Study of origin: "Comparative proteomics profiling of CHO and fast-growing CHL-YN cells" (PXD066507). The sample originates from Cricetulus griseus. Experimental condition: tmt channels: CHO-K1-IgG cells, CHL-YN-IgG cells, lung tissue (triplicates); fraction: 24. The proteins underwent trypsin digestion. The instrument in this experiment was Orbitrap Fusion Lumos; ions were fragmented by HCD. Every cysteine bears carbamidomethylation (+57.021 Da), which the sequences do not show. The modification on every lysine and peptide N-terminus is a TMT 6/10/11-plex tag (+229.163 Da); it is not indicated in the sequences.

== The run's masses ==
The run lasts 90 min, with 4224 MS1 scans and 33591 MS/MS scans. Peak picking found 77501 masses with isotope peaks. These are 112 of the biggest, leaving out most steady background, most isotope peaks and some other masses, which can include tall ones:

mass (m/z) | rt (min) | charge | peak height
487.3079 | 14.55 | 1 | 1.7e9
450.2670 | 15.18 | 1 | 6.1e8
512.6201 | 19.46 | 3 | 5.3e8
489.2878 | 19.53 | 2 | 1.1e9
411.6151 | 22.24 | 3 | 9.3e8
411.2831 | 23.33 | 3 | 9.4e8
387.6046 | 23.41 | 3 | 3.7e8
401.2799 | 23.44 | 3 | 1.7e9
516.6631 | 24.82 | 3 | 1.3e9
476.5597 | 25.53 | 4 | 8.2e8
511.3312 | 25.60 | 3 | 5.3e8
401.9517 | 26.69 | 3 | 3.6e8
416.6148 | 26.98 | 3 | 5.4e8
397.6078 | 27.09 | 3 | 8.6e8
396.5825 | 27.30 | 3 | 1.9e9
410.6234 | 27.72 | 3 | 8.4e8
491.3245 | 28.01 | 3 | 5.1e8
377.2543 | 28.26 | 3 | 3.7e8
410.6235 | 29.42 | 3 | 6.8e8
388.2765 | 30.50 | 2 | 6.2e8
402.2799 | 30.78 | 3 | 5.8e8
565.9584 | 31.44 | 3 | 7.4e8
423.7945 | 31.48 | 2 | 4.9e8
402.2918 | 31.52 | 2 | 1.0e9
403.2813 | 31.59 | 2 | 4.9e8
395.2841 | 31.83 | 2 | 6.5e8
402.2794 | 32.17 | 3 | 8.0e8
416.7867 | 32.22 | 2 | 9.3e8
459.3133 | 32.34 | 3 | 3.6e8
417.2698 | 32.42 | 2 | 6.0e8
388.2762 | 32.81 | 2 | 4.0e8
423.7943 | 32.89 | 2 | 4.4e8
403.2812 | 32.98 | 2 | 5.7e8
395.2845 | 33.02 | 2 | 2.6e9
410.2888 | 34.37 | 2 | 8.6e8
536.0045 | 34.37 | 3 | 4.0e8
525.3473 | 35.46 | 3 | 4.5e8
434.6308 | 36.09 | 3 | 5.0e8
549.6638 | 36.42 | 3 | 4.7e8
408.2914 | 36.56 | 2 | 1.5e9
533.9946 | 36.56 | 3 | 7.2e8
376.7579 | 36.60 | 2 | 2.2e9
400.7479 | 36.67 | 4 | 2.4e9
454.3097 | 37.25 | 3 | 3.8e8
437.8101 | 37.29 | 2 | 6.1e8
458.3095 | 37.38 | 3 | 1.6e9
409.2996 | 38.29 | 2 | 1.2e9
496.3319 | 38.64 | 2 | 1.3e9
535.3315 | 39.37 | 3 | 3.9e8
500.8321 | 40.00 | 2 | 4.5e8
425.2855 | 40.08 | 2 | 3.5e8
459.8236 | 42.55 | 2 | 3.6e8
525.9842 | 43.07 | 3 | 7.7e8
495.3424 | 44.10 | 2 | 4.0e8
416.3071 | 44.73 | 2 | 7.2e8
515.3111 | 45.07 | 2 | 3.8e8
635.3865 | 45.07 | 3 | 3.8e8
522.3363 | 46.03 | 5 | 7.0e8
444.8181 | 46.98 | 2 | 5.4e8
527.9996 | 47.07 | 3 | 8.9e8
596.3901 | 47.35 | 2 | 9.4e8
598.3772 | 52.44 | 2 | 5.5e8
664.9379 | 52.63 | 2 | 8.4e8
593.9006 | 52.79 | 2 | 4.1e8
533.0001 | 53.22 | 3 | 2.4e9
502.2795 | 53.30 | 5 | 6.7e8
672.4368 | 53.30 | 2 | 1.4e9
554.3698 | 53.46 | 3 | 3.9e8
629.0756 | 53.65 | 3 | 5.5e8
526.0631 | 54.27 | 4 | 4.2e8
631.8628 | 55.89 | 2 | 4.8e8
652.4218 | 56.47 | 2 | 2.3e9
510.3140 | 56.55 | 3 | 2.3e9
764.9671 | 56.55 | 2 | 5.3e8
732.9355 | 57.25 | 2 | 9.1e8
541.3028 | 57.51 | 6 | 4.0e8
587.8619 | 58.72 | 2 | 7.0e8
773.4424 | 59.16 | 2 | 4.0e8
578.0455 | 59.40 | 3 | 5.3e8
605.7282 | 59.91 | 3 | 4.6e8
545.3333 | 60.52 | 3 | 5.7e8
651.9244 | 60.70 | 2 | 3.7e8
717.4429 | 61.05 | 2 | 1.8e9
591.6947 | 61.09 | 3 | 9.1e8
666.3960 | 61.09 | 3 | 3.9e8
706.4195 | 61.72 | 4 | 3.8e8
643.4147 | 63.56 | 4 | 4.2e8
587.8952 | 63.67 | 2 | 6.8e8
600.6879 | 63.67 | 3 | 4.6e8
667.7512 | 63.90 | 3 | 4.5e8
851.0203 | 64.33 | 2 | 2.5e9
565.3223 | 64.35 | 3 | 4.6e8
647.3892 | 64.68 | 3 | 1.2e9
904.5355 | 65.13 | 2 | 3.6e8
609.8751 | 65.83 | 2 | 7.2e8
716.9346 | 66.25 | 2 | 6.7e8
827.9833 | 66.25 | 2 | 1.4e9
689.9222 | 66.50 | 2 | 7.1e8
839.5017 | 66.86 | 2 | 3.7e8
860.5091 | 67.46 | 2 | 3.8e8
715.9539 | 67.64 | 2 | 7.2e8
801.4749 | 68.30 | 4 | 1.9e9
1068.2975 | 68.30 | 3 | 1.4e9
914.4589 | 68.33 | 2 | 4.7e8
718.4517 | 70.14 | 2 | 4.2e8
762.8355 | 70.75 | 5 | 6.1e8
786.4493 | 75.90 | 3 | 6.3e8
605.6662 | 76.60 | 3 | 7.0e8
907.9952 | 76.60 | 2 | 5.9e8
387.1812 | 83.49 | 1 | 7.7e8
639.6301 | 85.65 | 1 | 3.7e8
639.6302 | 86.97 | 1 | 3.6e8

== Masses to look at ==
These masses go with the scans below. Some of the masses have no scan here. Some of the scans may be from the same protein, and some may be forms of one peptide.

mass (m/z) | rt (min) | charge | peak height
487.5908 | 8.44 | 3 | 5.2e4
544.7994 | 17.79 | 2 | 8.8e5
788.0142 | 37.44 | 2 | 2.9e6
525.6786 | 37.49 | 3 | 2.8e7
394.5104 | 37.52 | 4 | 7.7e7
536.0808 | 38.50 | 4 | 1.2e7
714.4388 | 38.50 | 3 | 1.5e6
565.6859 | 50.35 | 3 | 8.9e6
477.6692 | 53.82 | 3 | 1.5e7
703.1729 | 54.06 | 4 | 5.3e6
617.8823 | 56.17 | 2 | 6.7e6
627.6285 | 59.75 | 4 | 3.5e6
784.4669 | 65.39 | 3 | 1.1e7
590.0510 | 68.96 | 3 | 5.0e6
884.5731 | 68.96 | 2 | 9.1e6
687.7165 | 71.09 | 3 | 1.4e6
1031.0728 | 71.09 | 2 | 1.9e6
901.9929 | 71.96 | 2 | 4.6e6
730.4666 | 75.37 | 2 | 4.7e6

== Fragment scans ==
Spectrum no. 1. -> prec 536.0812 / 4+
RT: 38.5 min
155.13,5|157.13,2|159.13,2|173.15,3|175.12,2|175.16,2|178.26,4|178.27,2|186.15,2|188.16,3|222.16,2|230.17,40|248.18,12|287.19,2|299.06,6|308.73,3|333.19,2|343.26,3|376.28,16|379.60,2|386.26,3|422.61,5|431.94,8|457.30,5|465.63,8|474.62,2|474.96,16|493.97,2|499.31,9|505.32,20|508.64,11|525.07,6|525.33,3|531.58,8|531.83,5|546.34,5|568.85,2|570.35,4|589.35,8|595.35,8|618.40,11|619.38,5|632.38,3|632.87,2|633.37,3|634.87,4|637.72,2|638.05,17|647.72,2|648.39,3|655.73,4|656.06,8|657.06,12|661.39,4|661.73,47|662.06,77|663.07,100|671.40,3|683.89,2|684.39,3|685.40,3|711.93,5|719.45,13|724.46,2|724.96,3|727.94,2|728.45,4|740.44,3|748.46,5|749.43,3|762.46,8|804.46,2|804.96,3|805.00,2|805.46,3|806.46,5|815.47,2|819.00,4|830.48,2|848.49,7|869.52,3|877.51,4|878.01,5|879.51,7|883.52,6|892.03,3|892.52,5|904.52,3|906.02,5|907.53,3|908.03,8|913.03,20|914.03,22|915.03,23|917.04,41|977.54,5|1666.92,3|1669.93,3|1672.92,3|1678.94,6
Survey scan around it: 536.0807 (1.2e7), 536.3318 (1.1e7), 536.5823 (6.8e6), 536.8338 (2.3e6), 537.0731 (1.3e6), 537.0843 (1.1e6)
Call: GKYKEETIEK (confident, 99%)
Protein: Large ribosomal subunit protein uL24 (Rpl26, A0A3L7GMJ6)
Peak annotations:
  230.17 whole tag
  287.19 b1
  376.28 y1
  431.94 b5³⁺
  474.96 b6³⁺
  505.32 y2
  508.64 b7³⁺
  531.58 p-H2O⁴⁺
  531.83 p-NH3⁴⁺
  546.34 b8³⁺
  589.35 b9³⁺
  618.40 y3
  711.93 b6²⁺
  719.45 y4
  749.43 y8²⁺
  762.46 b7²⁺
  819.00 b8²⁺
  830.48 y5-H2O
  848.49 y5
  883.52 b9²⁺
  977.54 y6

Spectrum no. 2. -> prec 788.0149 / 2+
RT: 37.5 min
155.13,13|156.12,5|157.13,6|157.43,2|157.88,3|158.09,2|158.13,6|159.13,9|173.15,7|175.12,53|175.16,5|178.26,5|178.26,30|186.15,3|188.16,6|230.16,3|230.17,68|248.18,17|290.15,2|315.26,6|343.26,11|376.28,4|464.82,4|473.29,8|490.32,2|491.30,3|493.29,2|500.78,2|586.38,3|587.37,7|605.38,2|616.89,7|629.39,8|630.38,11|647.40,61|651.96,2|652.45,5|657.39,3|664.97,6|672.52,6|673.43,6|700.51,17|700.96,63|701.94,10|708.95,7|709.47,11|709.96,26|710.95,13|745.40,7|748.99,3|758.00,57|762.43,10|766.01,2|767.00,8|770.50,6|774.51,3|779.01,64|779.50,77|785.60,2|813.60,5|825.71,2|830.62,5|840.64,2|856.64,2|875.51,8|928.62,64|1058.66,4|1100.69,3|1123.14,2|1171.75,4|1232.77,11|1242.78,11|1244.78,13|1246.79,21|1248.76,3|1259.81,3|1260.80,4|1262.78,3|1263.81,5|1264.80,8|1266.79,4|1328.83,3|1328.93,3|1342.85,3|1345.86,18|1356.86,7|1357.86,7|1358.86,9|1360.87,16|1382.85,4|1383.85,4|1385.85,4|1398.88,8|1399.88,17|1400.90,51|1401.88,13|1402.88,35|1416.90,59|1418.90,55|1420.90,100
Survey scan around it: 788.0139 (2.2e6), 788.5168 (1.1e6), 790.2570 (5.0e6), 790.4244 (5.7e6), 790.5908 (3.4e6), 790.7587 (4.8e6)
Call: LKLDKDR (confident, 99%)
Protein: Large ribosomal subunit protein uL24 (Rpl26, A0A3L7GMJ6)
Peak annotations:
  158.09 y1-NH3
  175.12 y1
  230.17 whole tag
  290.15 y2
  315.26 a1
  343.26 b1
  464.82 b4²⁺
  586.38 internal KLD
  616.89 y6²⁺
  629.39 y3-H2O
  630.38 y3-NH3
  647.40 y3
  672.52 a2
  700.51 b2
  700.96 b6²⁺
  745.40 y4-NH3
  762.43 y4
  779.01 p-H2O²⁺
  779.50 p-NH3²⁺
  785.60 a3
  813.60 b3
  875.51 y5
  928.62 b4
  1232.77 y6
  1400.90 b6

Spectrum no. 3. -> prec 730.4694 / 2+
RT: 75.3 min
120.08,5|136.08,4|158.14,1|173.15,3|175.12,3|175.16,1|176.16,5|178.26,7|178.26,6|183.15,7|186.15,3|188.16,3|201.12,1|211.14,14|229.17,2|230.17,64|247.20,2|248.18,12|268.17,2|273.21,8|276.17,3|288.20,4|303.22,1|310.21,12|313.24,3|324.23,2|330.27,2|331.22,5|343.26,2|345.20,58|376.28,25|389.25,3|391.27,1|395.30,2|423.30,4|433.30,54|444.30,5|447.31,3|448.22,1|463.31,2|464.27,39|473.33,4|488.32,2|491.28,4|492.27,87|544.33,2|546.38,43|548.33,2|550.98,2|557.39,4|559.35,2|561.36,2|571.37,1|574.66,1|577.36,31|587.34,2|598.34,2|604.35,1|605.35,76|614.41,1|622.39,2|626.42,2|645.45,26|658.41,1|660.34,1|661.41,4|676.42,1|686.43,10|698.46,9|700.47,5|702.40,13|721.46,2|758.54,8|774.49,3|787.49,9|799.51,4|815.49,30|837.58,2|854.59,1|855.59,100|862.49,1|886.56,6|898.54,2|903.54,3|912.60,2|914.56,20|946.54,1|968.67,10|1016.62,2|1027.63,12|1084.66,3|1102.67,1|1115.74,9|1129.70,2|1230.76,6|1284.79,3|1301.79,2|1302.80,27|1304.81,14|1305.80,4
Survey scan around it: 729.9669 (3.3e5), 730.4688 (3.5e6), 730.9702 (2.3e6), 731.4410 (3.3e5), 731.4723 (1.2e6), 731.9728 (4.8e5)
Call: DFLPLVLGK (confident, 99%)
Protein: Myeloperoxidase (I79_010707, G3HJ73)
Peak annotations:
  120.08 imm(F)
  183.15 internal LP-CO
  211.14 internal LP
  230.17 whole tag
  310.21 internal PLV
  324.23 internal LPL
  345.20 b1
  376.28 y1
  423.30 internal LPLV
  433.30 y2
  464.27 a2
  492.27 b2
  546.38 y3
  577.36 a3
  587.34 b3-H2O
  605.35 b3
  645.45 y4
  702.40 b4
  721.46 p-H2O²⁺
  758.54 y5
  787.49 a5
  815.49 b5
  855.59 y6
  886.56 a6
  914.56 b6
  968.67 y7
  1027.63 b7
  1084.66 b8
  1115.74 y8
Apparently also in the isolation window: TLLEILDGK (2+), giving b2 444.30, y3 548.33, b3 557.39, y4 661.41, b4 686.43, y5 774.49, b5 799.51, y6 903.54, b6 912.60, y7 1016.62, y8 1129.70

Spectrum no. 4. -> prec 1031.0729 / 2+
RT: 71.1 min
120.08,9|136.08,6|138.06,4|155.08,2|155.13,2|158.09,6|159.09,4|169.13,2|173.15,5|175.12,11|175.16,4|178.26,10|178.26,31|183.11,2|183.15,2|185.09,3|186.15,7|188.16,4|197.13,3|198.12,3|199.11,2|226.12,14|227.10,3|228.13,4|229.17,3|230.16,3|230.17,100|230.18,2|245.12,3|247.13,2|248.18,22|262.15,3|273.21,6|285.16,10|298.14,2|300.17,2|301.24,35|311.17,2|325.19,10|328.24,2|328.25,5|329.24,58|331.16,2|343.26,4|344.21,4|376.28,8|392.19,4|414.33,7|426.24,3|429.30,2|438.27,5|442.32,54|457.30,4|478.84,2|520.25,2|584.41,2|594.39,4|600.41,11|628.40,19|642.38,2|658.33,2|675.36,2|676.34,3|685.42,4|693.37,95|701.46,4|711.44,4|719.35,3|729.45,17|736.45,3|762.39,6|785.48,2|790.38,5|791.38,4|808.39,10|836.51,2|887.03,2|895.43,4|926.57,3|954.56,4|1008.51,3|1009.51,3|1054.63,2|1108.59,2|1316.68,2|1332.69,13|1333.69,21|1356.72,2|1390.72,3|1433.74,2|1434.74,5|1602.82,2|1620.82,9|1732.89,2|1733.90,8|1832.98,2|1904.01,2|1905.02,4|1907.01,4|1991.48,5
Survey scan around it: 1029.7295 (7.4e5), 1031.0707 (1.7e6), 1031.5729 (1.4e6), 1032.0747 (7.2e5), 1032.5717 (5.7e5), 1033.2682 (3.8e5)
Call: VLWTPQVLSN[+0.9840]GVQFSR (confident, 99%)
Protein: Aldose 1-epimerase (Galm, G3HSZ6)
Peak annotations:
  120.08 imm(F)
  158.09 y1-NH3
  159.09 imm(W)
  175.12 y1
  198.12 internal PQ-CO
  199.11 internal TP
  226.12 internal PQ
  228.13 internal QV
  230.17 whole tag
  245.12 y2-NH3
  262.15 y2
  285.16 internal GVQ
  300.17 internal LW
  301.24 a1
  325.19 internal PQV
  329.24 b1
  392.19 y3-NH3
  414.33 a2
  426.24 internal TPQV
  438.27 internal PQVL
  442.32 b2
  520.25 y4-NH3
  600.41 a3
  628.40 b3
  658.33 y12-NH3²⁺
  675.36 y6-H2O
  676.34 y6-NH3
  693.37 y6
  701.46 a4
  711.44 b4-H2O
  729.45 b4
  790.38 y7-H2O
  808.39 y7
  895.43 y8
  926.57 a6
  954.56 b6
  1008.51 y9
  1009.51 y9 isotope
  1332.69 y12
  1333.69 y12 isotope
  1433.74 y13
  1732.89 y15

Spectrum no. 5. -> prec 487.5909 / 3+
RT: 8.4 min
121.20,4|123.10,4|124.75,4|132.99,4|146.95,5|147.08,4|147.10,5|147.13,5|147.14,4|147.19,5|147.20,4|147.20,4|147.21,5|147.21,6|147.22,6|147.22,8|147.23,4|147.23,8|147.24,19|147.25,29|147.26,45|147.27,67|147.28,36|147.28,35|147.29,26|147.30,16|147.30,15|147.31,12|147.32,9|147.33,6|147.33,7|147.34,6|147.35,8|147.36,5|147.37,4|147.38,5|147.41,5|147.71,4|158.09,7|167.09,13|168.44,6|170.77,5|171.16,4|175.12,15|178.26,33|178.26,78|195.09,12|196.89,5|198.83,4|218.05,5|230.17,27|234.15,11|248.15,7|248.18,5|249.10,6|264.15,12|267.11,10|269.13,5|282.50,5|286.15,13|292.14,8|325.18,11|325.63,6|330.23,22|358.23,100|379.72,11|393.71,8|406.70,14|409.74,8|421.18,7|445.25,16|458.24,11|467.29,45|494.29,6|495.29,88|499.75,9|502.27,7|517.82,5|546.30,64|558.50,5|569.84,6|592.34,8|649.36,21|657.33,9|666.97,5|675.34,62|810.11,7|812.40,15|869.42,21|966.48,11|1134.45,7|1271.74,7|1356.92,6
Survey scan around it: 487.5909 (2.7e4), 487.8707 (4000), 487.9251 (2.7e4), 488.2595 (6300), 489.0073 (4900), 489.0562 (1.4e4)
Call: QHPGHETAAQR (confident, 99%)
Protein: Inosine-5'-monophosphate dehydrogenase (Impdh1, A0A9J7F4T8)
Peak annotations:
  158.09 y1-NH3
  167.09 internal GH-CO
  175.12 y1
  195.09 internal GH
  230.17 whole tag
  248.15 b2²⁺
  249.10 internal HE-H2O
  267.11 internal HE
  286.15 y2-NH3
  292.14 internal HPG
  325.18 b4²⁺
  330.23 a1
  358.23 b1
  393.71 b5²⁺
  406.70 y7²⁺
  421.18 internal PGHE
  445.25 y4
  458.24 b6²⁺
  467.29 a2
  495.29 b2
  499.75 b7-H2O²⁺
  546.30 y5
  592.34 b3
  649.36 b4
  657.33 y6-H2O
  675.34 y6
  812.40 y7
  869.42 y8
  966.48 y9

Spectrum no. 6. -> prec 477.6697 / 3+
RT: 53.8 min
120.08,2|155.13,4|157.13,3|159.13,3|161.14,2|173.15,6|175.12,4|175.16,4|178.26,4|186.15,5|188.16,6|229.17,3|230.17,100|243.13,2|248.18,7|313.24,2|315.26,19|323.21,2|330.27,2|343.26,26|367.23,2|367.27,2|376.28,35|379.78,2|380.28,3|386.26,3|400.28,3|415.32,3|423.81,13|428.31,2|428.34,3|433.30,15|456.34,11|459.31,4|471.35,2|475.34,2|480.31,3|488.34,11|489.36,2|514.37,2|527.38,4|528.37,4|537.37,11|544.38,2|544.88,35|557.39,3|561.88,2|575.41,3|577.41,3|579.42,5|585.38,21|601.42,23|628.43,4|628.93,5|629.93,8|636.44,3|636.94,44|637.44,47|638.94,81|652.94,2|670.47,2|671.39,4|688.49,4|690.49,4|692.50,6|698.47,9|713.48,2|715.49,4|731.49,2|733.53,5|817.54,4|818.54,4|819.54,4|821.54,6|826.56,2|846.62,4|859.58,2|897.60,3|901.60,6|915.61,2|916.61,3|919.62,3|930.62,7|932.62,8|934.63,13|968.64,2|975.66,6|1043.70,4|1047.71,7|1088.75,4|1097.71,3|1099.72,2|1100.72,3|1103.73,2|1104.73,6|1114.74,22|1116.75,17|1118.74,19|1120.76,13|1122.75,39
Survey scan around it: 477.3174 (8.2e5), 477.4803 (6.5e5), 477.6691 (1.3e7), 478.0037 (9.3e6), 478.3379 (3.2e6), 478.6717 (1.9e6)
Call: unknown

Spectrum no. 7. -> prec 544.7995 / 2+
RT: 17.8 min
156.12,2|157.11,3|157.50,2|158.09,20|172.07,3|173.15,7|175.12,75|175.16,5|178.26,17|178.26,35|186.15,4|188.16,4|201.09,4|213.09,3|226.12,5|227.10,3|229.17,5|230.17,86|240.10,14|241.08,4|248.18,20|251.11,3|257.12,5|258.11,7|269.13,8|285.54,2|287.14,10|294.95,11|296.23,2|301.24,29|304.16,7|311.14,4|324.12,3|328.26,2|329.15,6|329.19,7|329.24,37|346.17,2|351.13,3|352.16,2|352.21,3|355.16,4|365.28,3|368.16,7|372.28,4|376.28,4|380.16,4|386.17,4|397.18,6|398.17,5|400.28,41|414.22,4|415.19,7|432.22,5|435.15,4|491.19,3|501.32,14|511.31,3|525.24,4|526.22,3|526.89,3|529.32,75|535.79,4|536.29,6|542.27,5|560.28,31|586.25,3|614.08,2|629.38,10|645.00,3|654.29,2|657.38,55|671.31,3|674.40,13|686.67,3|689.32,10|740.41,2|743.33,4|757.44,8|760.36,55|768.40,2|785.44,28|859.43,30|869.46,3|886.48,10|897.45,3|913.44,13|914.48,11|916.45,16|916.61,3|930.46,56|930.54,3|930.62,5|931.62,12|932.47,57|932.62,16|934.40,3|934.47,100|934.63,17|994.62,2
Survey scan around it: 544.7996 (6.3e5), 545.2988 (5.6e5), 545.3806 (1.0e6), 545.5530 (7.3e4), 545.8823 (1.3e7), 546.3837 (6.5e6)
Call: VAEQQER (confident, 99%)
Protein: Protein polybromo-1 (Pbrm1, A0A9J7HAJ0)
Peak annotations:
  157.11 y1-H2O
  158.09 y1-NH3
  175.12 y1
  201.09 internal AE
  230.17 whole tag
  240.10 internal EQ-H2O
  257.12 internal QQ
  258.11 internal EQ
  287.14 y2-NH3
  301.24 a1
  304.16 y2
  311.14 internal AEQ-H2O
  329.15 internal AEQ
  329.24 b1
  368.16 internal EQQ-H2O
  372.28 a2
  386.17 internal EQQ
  400.28 b2
  415.19 y3-NH3
  432.22 y3
  501.32 a3
  511.31 b3-H2O
  529.32 b3
  535.79 p-H2O²⁺
  536.29 p-NH3²⁺
  542.27 y4-H2O
  560.28 y4
  629.38 a4
  657.38 b4
  671.31 y5-H2O
  689.32 y5
  743.33 y6-NH3
  757.44 a5
  760.36 y6
  768.40 b5-NH3
  785.44 b5
  886.48 a6
  897.45 b6-NH3
  914.48 b6

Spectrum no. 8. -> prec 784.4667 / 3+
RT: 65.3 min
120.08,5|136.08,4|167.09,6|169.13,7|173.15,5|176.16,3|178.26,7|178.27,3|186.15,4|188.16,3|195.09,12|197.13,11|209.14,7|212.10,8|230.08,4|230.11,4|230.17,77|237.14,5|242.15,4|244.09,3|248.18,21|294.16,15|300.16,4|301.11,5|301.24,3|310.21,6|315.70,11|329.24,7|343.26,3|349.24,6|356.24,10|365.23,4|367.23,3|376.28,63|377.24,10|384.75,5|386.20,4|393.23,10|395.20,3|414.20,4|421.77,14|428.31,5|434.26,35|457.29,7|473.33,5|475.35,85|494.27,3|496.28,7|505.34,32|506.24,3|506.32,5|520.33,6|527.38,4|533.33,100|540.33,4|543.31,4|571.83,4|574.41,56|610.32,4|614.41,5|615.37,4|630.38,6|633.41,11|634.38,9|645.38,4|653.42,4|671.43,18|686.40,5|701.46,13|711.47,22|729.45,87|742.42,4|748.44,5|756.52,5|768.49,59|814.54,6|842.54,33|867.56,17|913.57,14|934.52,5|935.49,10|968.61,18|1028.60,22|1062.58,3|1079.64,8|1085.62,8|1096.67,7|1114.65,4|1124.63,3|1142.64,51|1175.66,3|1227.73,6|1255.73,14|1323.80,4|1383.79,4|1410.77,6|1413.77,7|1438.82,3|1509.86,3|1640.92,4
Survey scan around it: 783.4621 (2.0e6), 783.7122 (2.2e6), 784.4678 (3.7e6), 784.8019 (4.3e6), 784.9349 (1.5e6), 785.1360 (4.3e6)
Call: FGVPVIADGGIQTVGHVVK (confident, 99%)
Protein: Inosine-5'-monophosphate dehydrogenase (Impdh1, A0A9J7F4T8)
Peak annotations:
  120.08 imm(F)
  167.09 internal GH-CO
  169.13 internal VP-CO
  195.09 internal GH
  197.13 internal VP
  209.14 internal HV-CO
  212.10 internal QT-H2O
  230.08 internal DGG
  230.11 internal QT
  230.17 whole tag
  237.14 internal HV
  242.15 internal IQ
  244.09 internal ADG
  294.16 internal VGH
  300.16 internal IAD
  301.11 internal ADGG
  310.21 internal PVI
  349.24 a1
  356.24 y4²⁺
  376.28 y1
  377.24 b1
  384.75 y5²⁺
  386.20 internal QTVG
  395.20 internal TVGH
  434.26 b2
  475.35 y2
  496.28 internal PVIAD
  505.34 a3
  533.33 b3
  540.33 y8-NH3²⁺
  574.41 y3
  630.38 b4
  701.46 a5
  711.47 y4
  729.45 b5
  768.49 y5
  814.54 a6
  842.54 b6
  867.56 y6
  913.57 b7
  968.61 y7
  1028.60 b8
  1079.64 y8-NH3
  1085.62 b9
  1096.67 y8
  1114.65 a10
  1124.63 b10-H2O
  1142.64 b10
  1227.73 a11
  1255.73 b11
  1323.80 y11
  1383.79 b12
  1438.82 y12
  1509.86 y13
  1640.92 b15

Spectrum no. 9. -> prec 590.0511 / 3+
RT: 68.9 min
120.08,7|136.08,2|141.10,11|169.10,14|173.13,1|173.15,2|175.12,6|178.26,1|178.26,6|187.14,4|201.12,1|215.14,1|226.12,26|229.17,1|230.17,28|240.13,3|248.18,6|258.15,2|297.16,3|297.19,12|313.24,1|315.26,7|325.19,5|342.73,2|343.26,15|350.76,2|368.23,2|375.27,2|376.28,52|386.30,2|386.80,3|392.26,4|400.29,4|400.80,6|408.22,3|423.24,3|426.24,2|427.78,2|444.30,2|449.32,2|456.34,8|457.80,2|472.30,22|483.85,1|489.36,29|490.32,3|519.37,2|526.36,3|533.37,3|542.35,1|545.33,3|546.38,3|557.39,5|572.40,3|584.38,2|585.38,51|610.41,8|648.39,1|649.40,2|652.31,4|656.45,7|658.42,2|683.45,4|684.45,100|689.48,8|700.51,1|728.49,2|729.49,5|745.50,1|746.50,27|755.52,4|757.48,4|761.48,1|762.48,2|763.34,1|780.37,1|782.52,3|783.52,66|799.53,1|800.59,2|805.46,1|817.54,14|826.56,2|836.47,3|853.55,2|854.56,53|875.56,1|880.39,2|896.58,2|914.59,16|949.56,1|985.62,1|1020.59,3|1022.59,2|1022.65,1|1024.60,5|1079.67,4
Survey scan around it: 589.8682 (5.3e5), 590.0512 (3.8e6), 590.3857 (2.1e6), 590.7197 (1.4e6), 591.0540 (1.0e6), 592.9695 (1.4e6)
Call: IELVVAPAGVTLK (confident, 99%)
Protein: Inosine-5'-monophosphate dehydrogenase (Impdh1, A0A9J7F4T8)
Peak annotations:
  141.10 internal AP-CO
  169.10 internal AP
  173.13 internal VT-CO
  187.14 internal TL-CO
  201.12 internal VT
  215.14 internal TL
  226.12 internal PAG
  230.17 whole tag
  240.13 internal APA
  258.15 internal GVT
  297.16 internal APAG
  315.26 a1
  325.19 internal PAGV
  343.26 b1
  376.28 y1
  426.24 internal PAGVT
  444.30 a2
  457.80 y7²⁺
  472.30 b2
  489.36 y2
  557.39 a3
  572.40 y3-H2O
  584.38 p-NH3³⁺
  585.38 b3
  656.45 a4
  684.45 b4
  689.48 y4
  728.49 y5-H2O
  746.50 y5
  755.52 a5
  783.52 b5
  799.53 y6-H2O
  817.54 y6
  826.56 a6
  854.56 b6
  896.58 y7-H2O
  914.59 y7
  985.62 y8
  1022.65 b8
  1079.67 b9

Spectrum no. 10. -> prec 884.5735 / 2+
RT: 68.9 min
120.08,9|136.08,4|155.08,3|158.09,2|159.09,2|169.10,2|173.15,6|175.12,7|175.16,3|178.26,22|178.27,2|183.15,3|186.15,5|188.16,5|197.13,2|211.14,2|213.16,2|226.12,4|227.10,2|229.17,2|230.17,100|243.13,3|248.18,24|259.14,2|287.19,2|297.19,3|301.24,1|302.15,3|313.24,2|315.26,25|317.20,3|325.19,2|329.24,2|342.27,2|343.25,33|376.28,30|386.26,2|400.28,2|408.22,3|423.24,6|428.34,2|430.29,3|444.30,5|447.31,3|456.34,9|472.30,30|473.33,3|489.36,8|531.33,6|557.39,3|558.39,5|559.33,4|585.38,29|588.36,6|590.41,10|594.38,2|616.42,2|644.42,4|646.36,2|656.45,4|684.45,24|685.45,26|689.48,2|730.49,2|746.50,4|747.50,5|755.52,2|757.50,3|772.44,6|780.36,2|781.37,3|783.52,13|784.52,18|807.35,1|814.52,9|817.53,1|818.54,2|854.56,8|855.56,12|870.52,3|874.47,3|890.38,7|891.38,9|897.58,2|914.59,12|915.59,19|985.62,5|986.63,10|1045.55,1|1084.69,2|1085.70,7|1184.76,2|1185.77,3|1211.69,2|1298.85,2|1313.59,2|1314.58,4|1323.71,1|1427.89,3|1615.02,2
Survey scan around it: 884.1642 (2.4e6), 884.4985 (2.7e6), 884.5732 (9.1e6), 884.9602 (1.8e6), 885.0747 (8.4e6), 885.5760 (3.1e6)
The same neutral mass as scan 9, in a different charge state and at about the same time. Recurring here: that scan's b6, y1, y2, y4, y5, y6, y7 and y8.
Call: IELVVAPAGVTLK (confident, 99%)
Protein: Inosine-5'-monophosphate dehydrogenase (Impdh1, A0A9J7F4T8)
Peak annotations:
  226.12 internal PAG
  230.17 whole tag
  315.26 a1
  325.19 internal PAGV
  343.25 b1
  376.28 y1
  444.30 a2
  472.30 b2
  489.36 y2
  557.39 a3
  585.38 b3
  590.41 y3
  656.45 a4
  684.45 b4
  689.48 y4
  746.50 y5
  755.52 a5
  783.52 b5
  817.53 y6
  854.56 b6
  914.59 y7
  985.62 y8
  1084.69 y9

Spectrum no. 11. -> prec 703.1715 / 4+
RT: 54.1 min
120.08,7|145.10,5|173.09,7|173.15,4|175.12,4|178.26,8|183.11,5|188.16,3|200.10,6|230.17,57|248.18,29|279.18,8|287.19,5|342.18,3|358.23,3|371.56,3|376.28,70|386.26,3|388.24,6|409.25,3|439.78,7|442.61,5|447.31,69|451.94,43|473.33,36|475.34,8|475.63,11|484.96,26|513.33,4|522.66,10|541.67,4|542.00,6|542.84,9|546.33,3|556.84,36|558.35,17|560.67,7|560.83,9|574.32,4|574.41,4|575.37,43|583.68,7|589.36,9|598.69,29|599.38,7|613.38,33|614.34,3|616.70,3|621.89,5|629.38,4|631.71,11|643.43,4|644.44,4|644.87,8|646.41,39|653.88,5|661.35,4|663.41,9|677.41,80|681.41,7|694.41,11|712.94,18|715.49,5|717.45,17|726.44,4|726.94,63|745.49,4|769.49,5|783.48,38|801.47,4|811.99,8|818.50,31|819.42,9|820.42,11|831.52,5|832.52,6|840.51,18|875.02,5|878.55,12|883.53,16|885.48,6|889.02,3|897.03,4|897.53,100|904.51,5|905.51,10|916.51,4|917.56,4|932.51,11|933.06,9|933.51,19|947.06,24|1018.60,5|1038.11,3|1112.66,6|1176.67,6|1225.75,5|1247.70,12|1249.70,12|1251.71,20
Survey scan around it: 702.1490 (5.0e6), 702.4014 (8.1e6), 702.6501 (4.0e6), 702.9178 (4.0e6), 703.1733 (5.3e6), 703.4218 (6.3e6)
Call: QKYPHLQVIGGNVVTAAQAK (confident, 99%)
Protein: Inosine-5'-monophosphate dehydrogenase (Impdh1, A0A9J7F4T8)
Peak annotations:
  145.10 internal TA-CO
  173.09 internal TA
  200.10 internal AQ
  230.17 whole tag
  342.18 internal IGGN
  358.23 b1
  371.56 b5³⁺
  376.28 y1
  409.25 b6³⁺
  439.78 b3²⁺
  447.31 y2
  451.94 b7³⁺
  484.96 b8³⁺
  522.66 b9³⁺
  541.67 b10³⁺
  542.00 b10³⁺ isotope
  556.84 b5²⁺
  558.35 y3-NH3
  560.67 b11³⁺
  575.37 y3
  598.69 b12³⁺
  613.38 b6²⁺
  629.38 y4-NH3
  631.71 b13³⁺
  646.41 y4
  677.41 b7²⁺
  715.49 b2
  717.45 y5
  726.94 b8²⁺
  783.48 b9²⁺
  801.47 y6-NH3
  811.99 b10²⁺
  818.50 y6
  840.51 b11²⁺
  878.55 b3
  889.02 b12-NH3²⁺
  897.53 b12²⁺
  917.56 y7
  947.06 b13²⁺
  1038.11 b15-H2O²⁺
  1112.66 b5
  1225.75 b6

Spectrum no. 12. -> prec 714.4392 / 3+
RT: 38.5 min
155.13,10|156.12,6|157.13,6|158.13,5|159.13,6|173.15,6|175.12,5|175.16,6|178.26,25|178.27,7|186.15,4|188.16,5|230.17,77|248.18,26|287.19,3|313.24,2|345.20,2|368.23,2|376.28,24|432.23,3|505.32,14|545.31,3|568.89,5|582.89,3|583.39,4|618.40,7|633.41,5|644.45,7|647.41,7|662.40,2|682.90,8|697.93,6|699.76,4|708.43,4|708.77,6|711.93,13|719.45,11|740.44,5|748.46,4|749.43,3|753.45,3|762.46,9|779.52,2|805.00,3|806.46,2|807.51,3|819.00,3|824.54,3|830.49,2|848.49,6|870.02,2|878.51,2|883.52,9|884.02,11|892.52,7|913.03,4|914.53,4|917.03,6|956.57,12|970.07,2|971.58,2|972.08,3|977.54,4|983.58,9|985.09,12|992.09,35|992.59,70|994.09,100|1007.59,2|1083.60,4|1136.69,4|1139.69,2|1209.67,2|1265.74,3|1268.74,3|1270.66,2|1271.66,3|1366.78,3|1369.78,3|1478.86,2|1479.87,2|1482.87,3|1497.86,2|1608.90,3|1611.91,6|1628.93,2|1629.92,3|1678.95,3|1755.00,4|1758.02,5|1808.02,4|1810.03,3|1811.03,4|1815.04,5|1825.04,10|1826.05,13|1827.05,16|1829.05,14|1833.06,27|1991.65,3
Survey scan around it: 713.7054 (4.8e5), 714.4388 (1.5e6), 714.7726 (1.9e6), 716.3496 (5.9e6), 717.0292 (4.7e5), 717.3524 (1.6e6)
The same neutral mass as scan 1, at another charge and at about the same time. The peaks in common include that scan's b9²⁺, y1, y2, y3, y4, y5, y6 and y8²⁺.
Call: GKYKEETIEK (confident, 99%)
Protein: Large ribosomal subunit protein uL24 (Rpl26, A0A3L7GMJ6)
Peak annotations:
  230.17 whole tag
  287.19 b1
  376.28 y1
  505.32 y2
  582.89 b4²⁺
  583.39 b4²⁺ isotope
  618.40 y3
  644.45 b2
  647.41 b5²⁺
  708.43 p-H2O³⁺
  708.77 p-H2O³⁺ isotope
  711.93 b6²⁺
  719.45 y4
  749.43 y8²⁺
  753.45 b7-H2O²⁺
  762.46 b7²⁺
  779.52 a3
  807.51 b3
  819.00 b8²⁺
  830.49 y5-H2O
  848.49 y5
  883.52 b9²⁺
  884.02 b9²⁺ isotope
  977.54 y6
  1497.86 y8

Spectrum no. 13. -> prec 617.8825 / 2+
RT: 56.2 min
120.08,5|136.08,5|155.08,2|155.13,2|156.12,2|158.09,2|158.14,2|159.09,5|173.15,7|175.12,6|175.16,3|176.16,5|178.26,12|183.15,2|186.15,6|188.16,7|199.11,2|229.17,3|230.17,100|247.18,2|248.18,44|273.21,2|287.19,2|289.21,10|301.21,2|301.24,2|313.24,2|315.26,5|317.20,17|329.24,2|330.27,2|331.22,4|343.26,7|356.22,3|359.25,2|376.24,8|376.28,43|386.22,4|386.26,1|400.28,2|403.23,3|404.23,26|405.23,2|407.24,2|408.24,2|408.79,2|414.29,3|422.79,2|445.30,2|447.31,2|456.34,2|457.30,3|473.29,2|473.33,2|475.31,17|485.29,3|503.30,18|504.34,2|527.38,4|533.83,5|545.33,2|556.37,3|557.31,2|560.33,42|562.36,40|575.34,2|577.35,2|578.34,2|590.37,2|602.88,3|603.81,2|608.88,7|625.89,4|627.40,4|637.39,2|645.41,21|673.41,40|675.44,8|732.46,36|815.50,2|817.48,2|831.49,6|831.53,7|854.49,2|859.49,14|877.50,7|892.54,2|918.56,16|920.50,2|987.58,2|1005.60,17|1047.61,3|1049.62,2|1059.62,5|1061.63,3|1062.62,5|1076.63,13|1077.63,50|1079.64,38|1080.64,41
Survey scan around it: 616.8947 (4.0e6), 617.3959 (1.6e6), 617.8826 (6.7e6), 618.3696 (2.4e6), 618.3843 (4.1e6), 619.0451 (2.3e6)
Call: SSVGLWK (confident, 99%)
Protein: Epithelial membrane protein 1 (Emp1, G3HLA5)
Peak annotations:
  159.09 imm(W)
  230.17 whole tag
  289.21 a1
  317.20 b1
  359.25 y1-NH3
  376.24 a2
  376.28 y1
  386.22 b2-H2O
  404.23 b2
  475.31 a3
  485.29 b3-H2O
  503.30 b3
  545.33 y2-NH3
  560.33 b4
  562.36 y2
  608.88 p-H2O²⁺
  645.41 a5
  673.41 b5
  675.44 y3
  732.46 y4
  831.49 a6
  831.53 y5
  859.49 b6
  918.56 y6

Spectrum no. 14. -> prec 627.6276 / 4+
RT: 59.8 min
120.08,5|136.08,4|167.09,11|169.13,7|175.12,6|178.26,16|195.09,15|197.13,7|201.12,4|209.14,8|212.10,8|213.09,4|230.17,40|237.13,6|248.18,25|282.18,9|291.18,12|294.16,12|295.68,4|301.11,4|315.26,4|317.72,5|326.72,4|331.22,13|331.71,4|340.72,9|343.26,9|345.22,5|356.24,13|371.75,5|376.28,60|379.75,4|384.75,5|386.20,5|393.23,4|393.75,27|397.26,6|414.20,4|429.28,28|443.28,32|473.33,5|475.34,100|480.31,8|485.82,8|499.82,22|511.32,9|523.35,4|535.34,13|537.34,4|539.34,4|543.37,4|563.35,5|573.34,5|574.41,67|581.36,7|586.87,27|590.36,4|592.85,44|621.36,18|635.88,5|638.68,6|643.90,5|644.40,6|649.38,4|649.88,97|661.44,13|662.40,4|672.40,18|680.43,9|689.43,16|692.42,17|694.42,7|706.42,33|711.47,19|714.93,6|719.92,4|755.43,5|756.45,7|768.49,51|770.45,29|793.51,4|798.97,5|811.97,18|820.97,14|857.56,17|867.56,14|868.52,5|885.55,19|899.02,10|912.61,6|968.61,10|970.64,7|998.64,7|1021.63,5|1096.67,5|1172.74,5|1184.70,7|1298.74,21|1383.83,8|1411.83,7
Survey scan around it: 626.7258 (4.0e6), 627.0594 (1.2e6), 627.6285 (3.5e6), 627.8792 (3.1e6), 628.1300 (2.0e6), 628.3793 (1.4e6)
Relative to scan 8, the neutral mass is about 156.10 Da heavier. Recurring here: that scan's y3, y4, y4²⁺, y5, y5²⁺, y6, y7 and y8. Shifted by that mass: scan 8's b2 to 590.36 (b3 here), b3 to 689.43 (b4 here), b5 to 885.55 (b6 here), b6 to 998.64 (b7 here), b8 to 1184.70 (b9 here).
Call: RFGVPVIADGGIQTVGHVVK (confident, 99%)
Protein: Inosine-5'-monophosphate dehydrogenase (Impdh1, A0A9J7F4T8)
Peak annotations:
  120.08 imm(F)
  167.09 internal GH-CO
  169.13 internal VP-CO
  195.09 internal GH
  197.13 internal VP
  201.12 internal TV
  209.14 internal HV-CO
  230.17 whole tag
  237.13 internal HV
  294.16 internal VGH
  295.68 b3²⁺
  301.11 internal ADGG
  345.22 b4²⁺
  356.24 y4²⁺
  376.28 y1
  384.75 y5²⁺
  386.20 internal QTVG
  393.23 internal VGHV
  393.75 b5²⁺
  443.28 b6²⁺
  475.34 y2
  499.82 b7²⁺
  535.34 b8²⁺
  573.34 b3-NH3
  574.41 y3
  590.36 b3
  592.85 b9²⁺
  621.36 b10²⁺
  649.88 b11²⁺
  661.44 a4
  662.40 y11²⁺
  672.40 b4-NH3
  689.43 b4
  706.42 b12²⁺
  711.47 y4
  719.92 y12²⁺
  755.43 y13²⁺
  768.49 y5
  770.45 b13²⁺
  820.97 b14²⁺
  857.56 a6
  867.56 y6
  868.52 b6-NH3
  885.55 b6
  899.02 b16²⁺
  968.61 y7
  970.64 a7
  998.64 b7
  1096.67 y8
  1184.70 b9
  1298.74 b11
  1383.83 a12
  1411.83 b12

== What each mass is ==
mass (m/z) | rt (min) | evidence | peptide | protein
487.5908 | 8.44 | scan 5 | QHPGHETAAQR | Impdh1
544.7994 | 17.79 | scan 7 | VAEQQER | Pbrm1
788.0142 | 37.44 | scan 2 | LKLDKDR | Rpl26
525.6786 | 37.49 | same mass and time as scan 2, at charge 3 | LKLDKDR | Rpl26
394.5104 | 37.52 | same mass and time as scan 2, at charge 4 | LKLDKDR | Rpl26
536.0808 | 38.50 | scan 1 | GKYKEETIEK | Rpl26
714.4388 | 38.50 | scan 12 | GKYKEETIEK | Rpl26
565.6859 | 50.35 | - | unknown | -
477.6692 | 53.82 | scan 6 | unknown | -
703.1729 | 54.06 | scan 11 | QKYPHLQVIGGNVVTAAQAK | Impdh1
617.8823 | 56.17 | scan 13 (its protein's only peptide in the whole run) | SSVGLWK | Emp1 (rests on one peptide)
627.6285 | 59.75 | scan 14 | RFGVPVIADGGIQTVGHVVK | Impdh1
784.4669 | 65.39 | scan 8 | FGVPVIADGGIQTVGHVVK | Impdh1
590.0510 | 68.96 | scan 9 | IELVVAPAGVTLK | Impdh1
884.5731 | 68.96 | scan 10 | IELVVAPAGVTLK | Impdh1
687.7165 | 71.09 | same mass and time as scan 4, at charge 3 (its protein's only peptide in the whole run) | VLWTPQVLSN[+0.9840]GVQFSR | Galm (rests on one peptide)
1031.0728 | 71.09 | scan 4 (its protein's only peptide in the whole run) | VLWTPQVLSN[+0.9840]GVQFSR | Galm (rests on one peptide)
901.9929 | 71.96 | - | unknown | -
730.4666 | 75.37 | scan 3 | DFLPLVLGK | Myeloperoxidase (G3HJ73)

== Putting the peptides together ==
- Scans 1, 2 and 12: 2 peptides of Large ribosomal subunit protein uL24 (Rpl26, A0A3L7GMJ6). These scans cover residues 109-115 and 133-142 of its 145 residues.
- Scans 5, 8, 9, 10, 11 and 14: 5 peptides of Inosine-5'-monophosphate dehydrogenase (Impdh1, A0A9J7F4T8). These scans cover residues 33-43, 241-253, 350-369 and 414-433 of its 572 residues.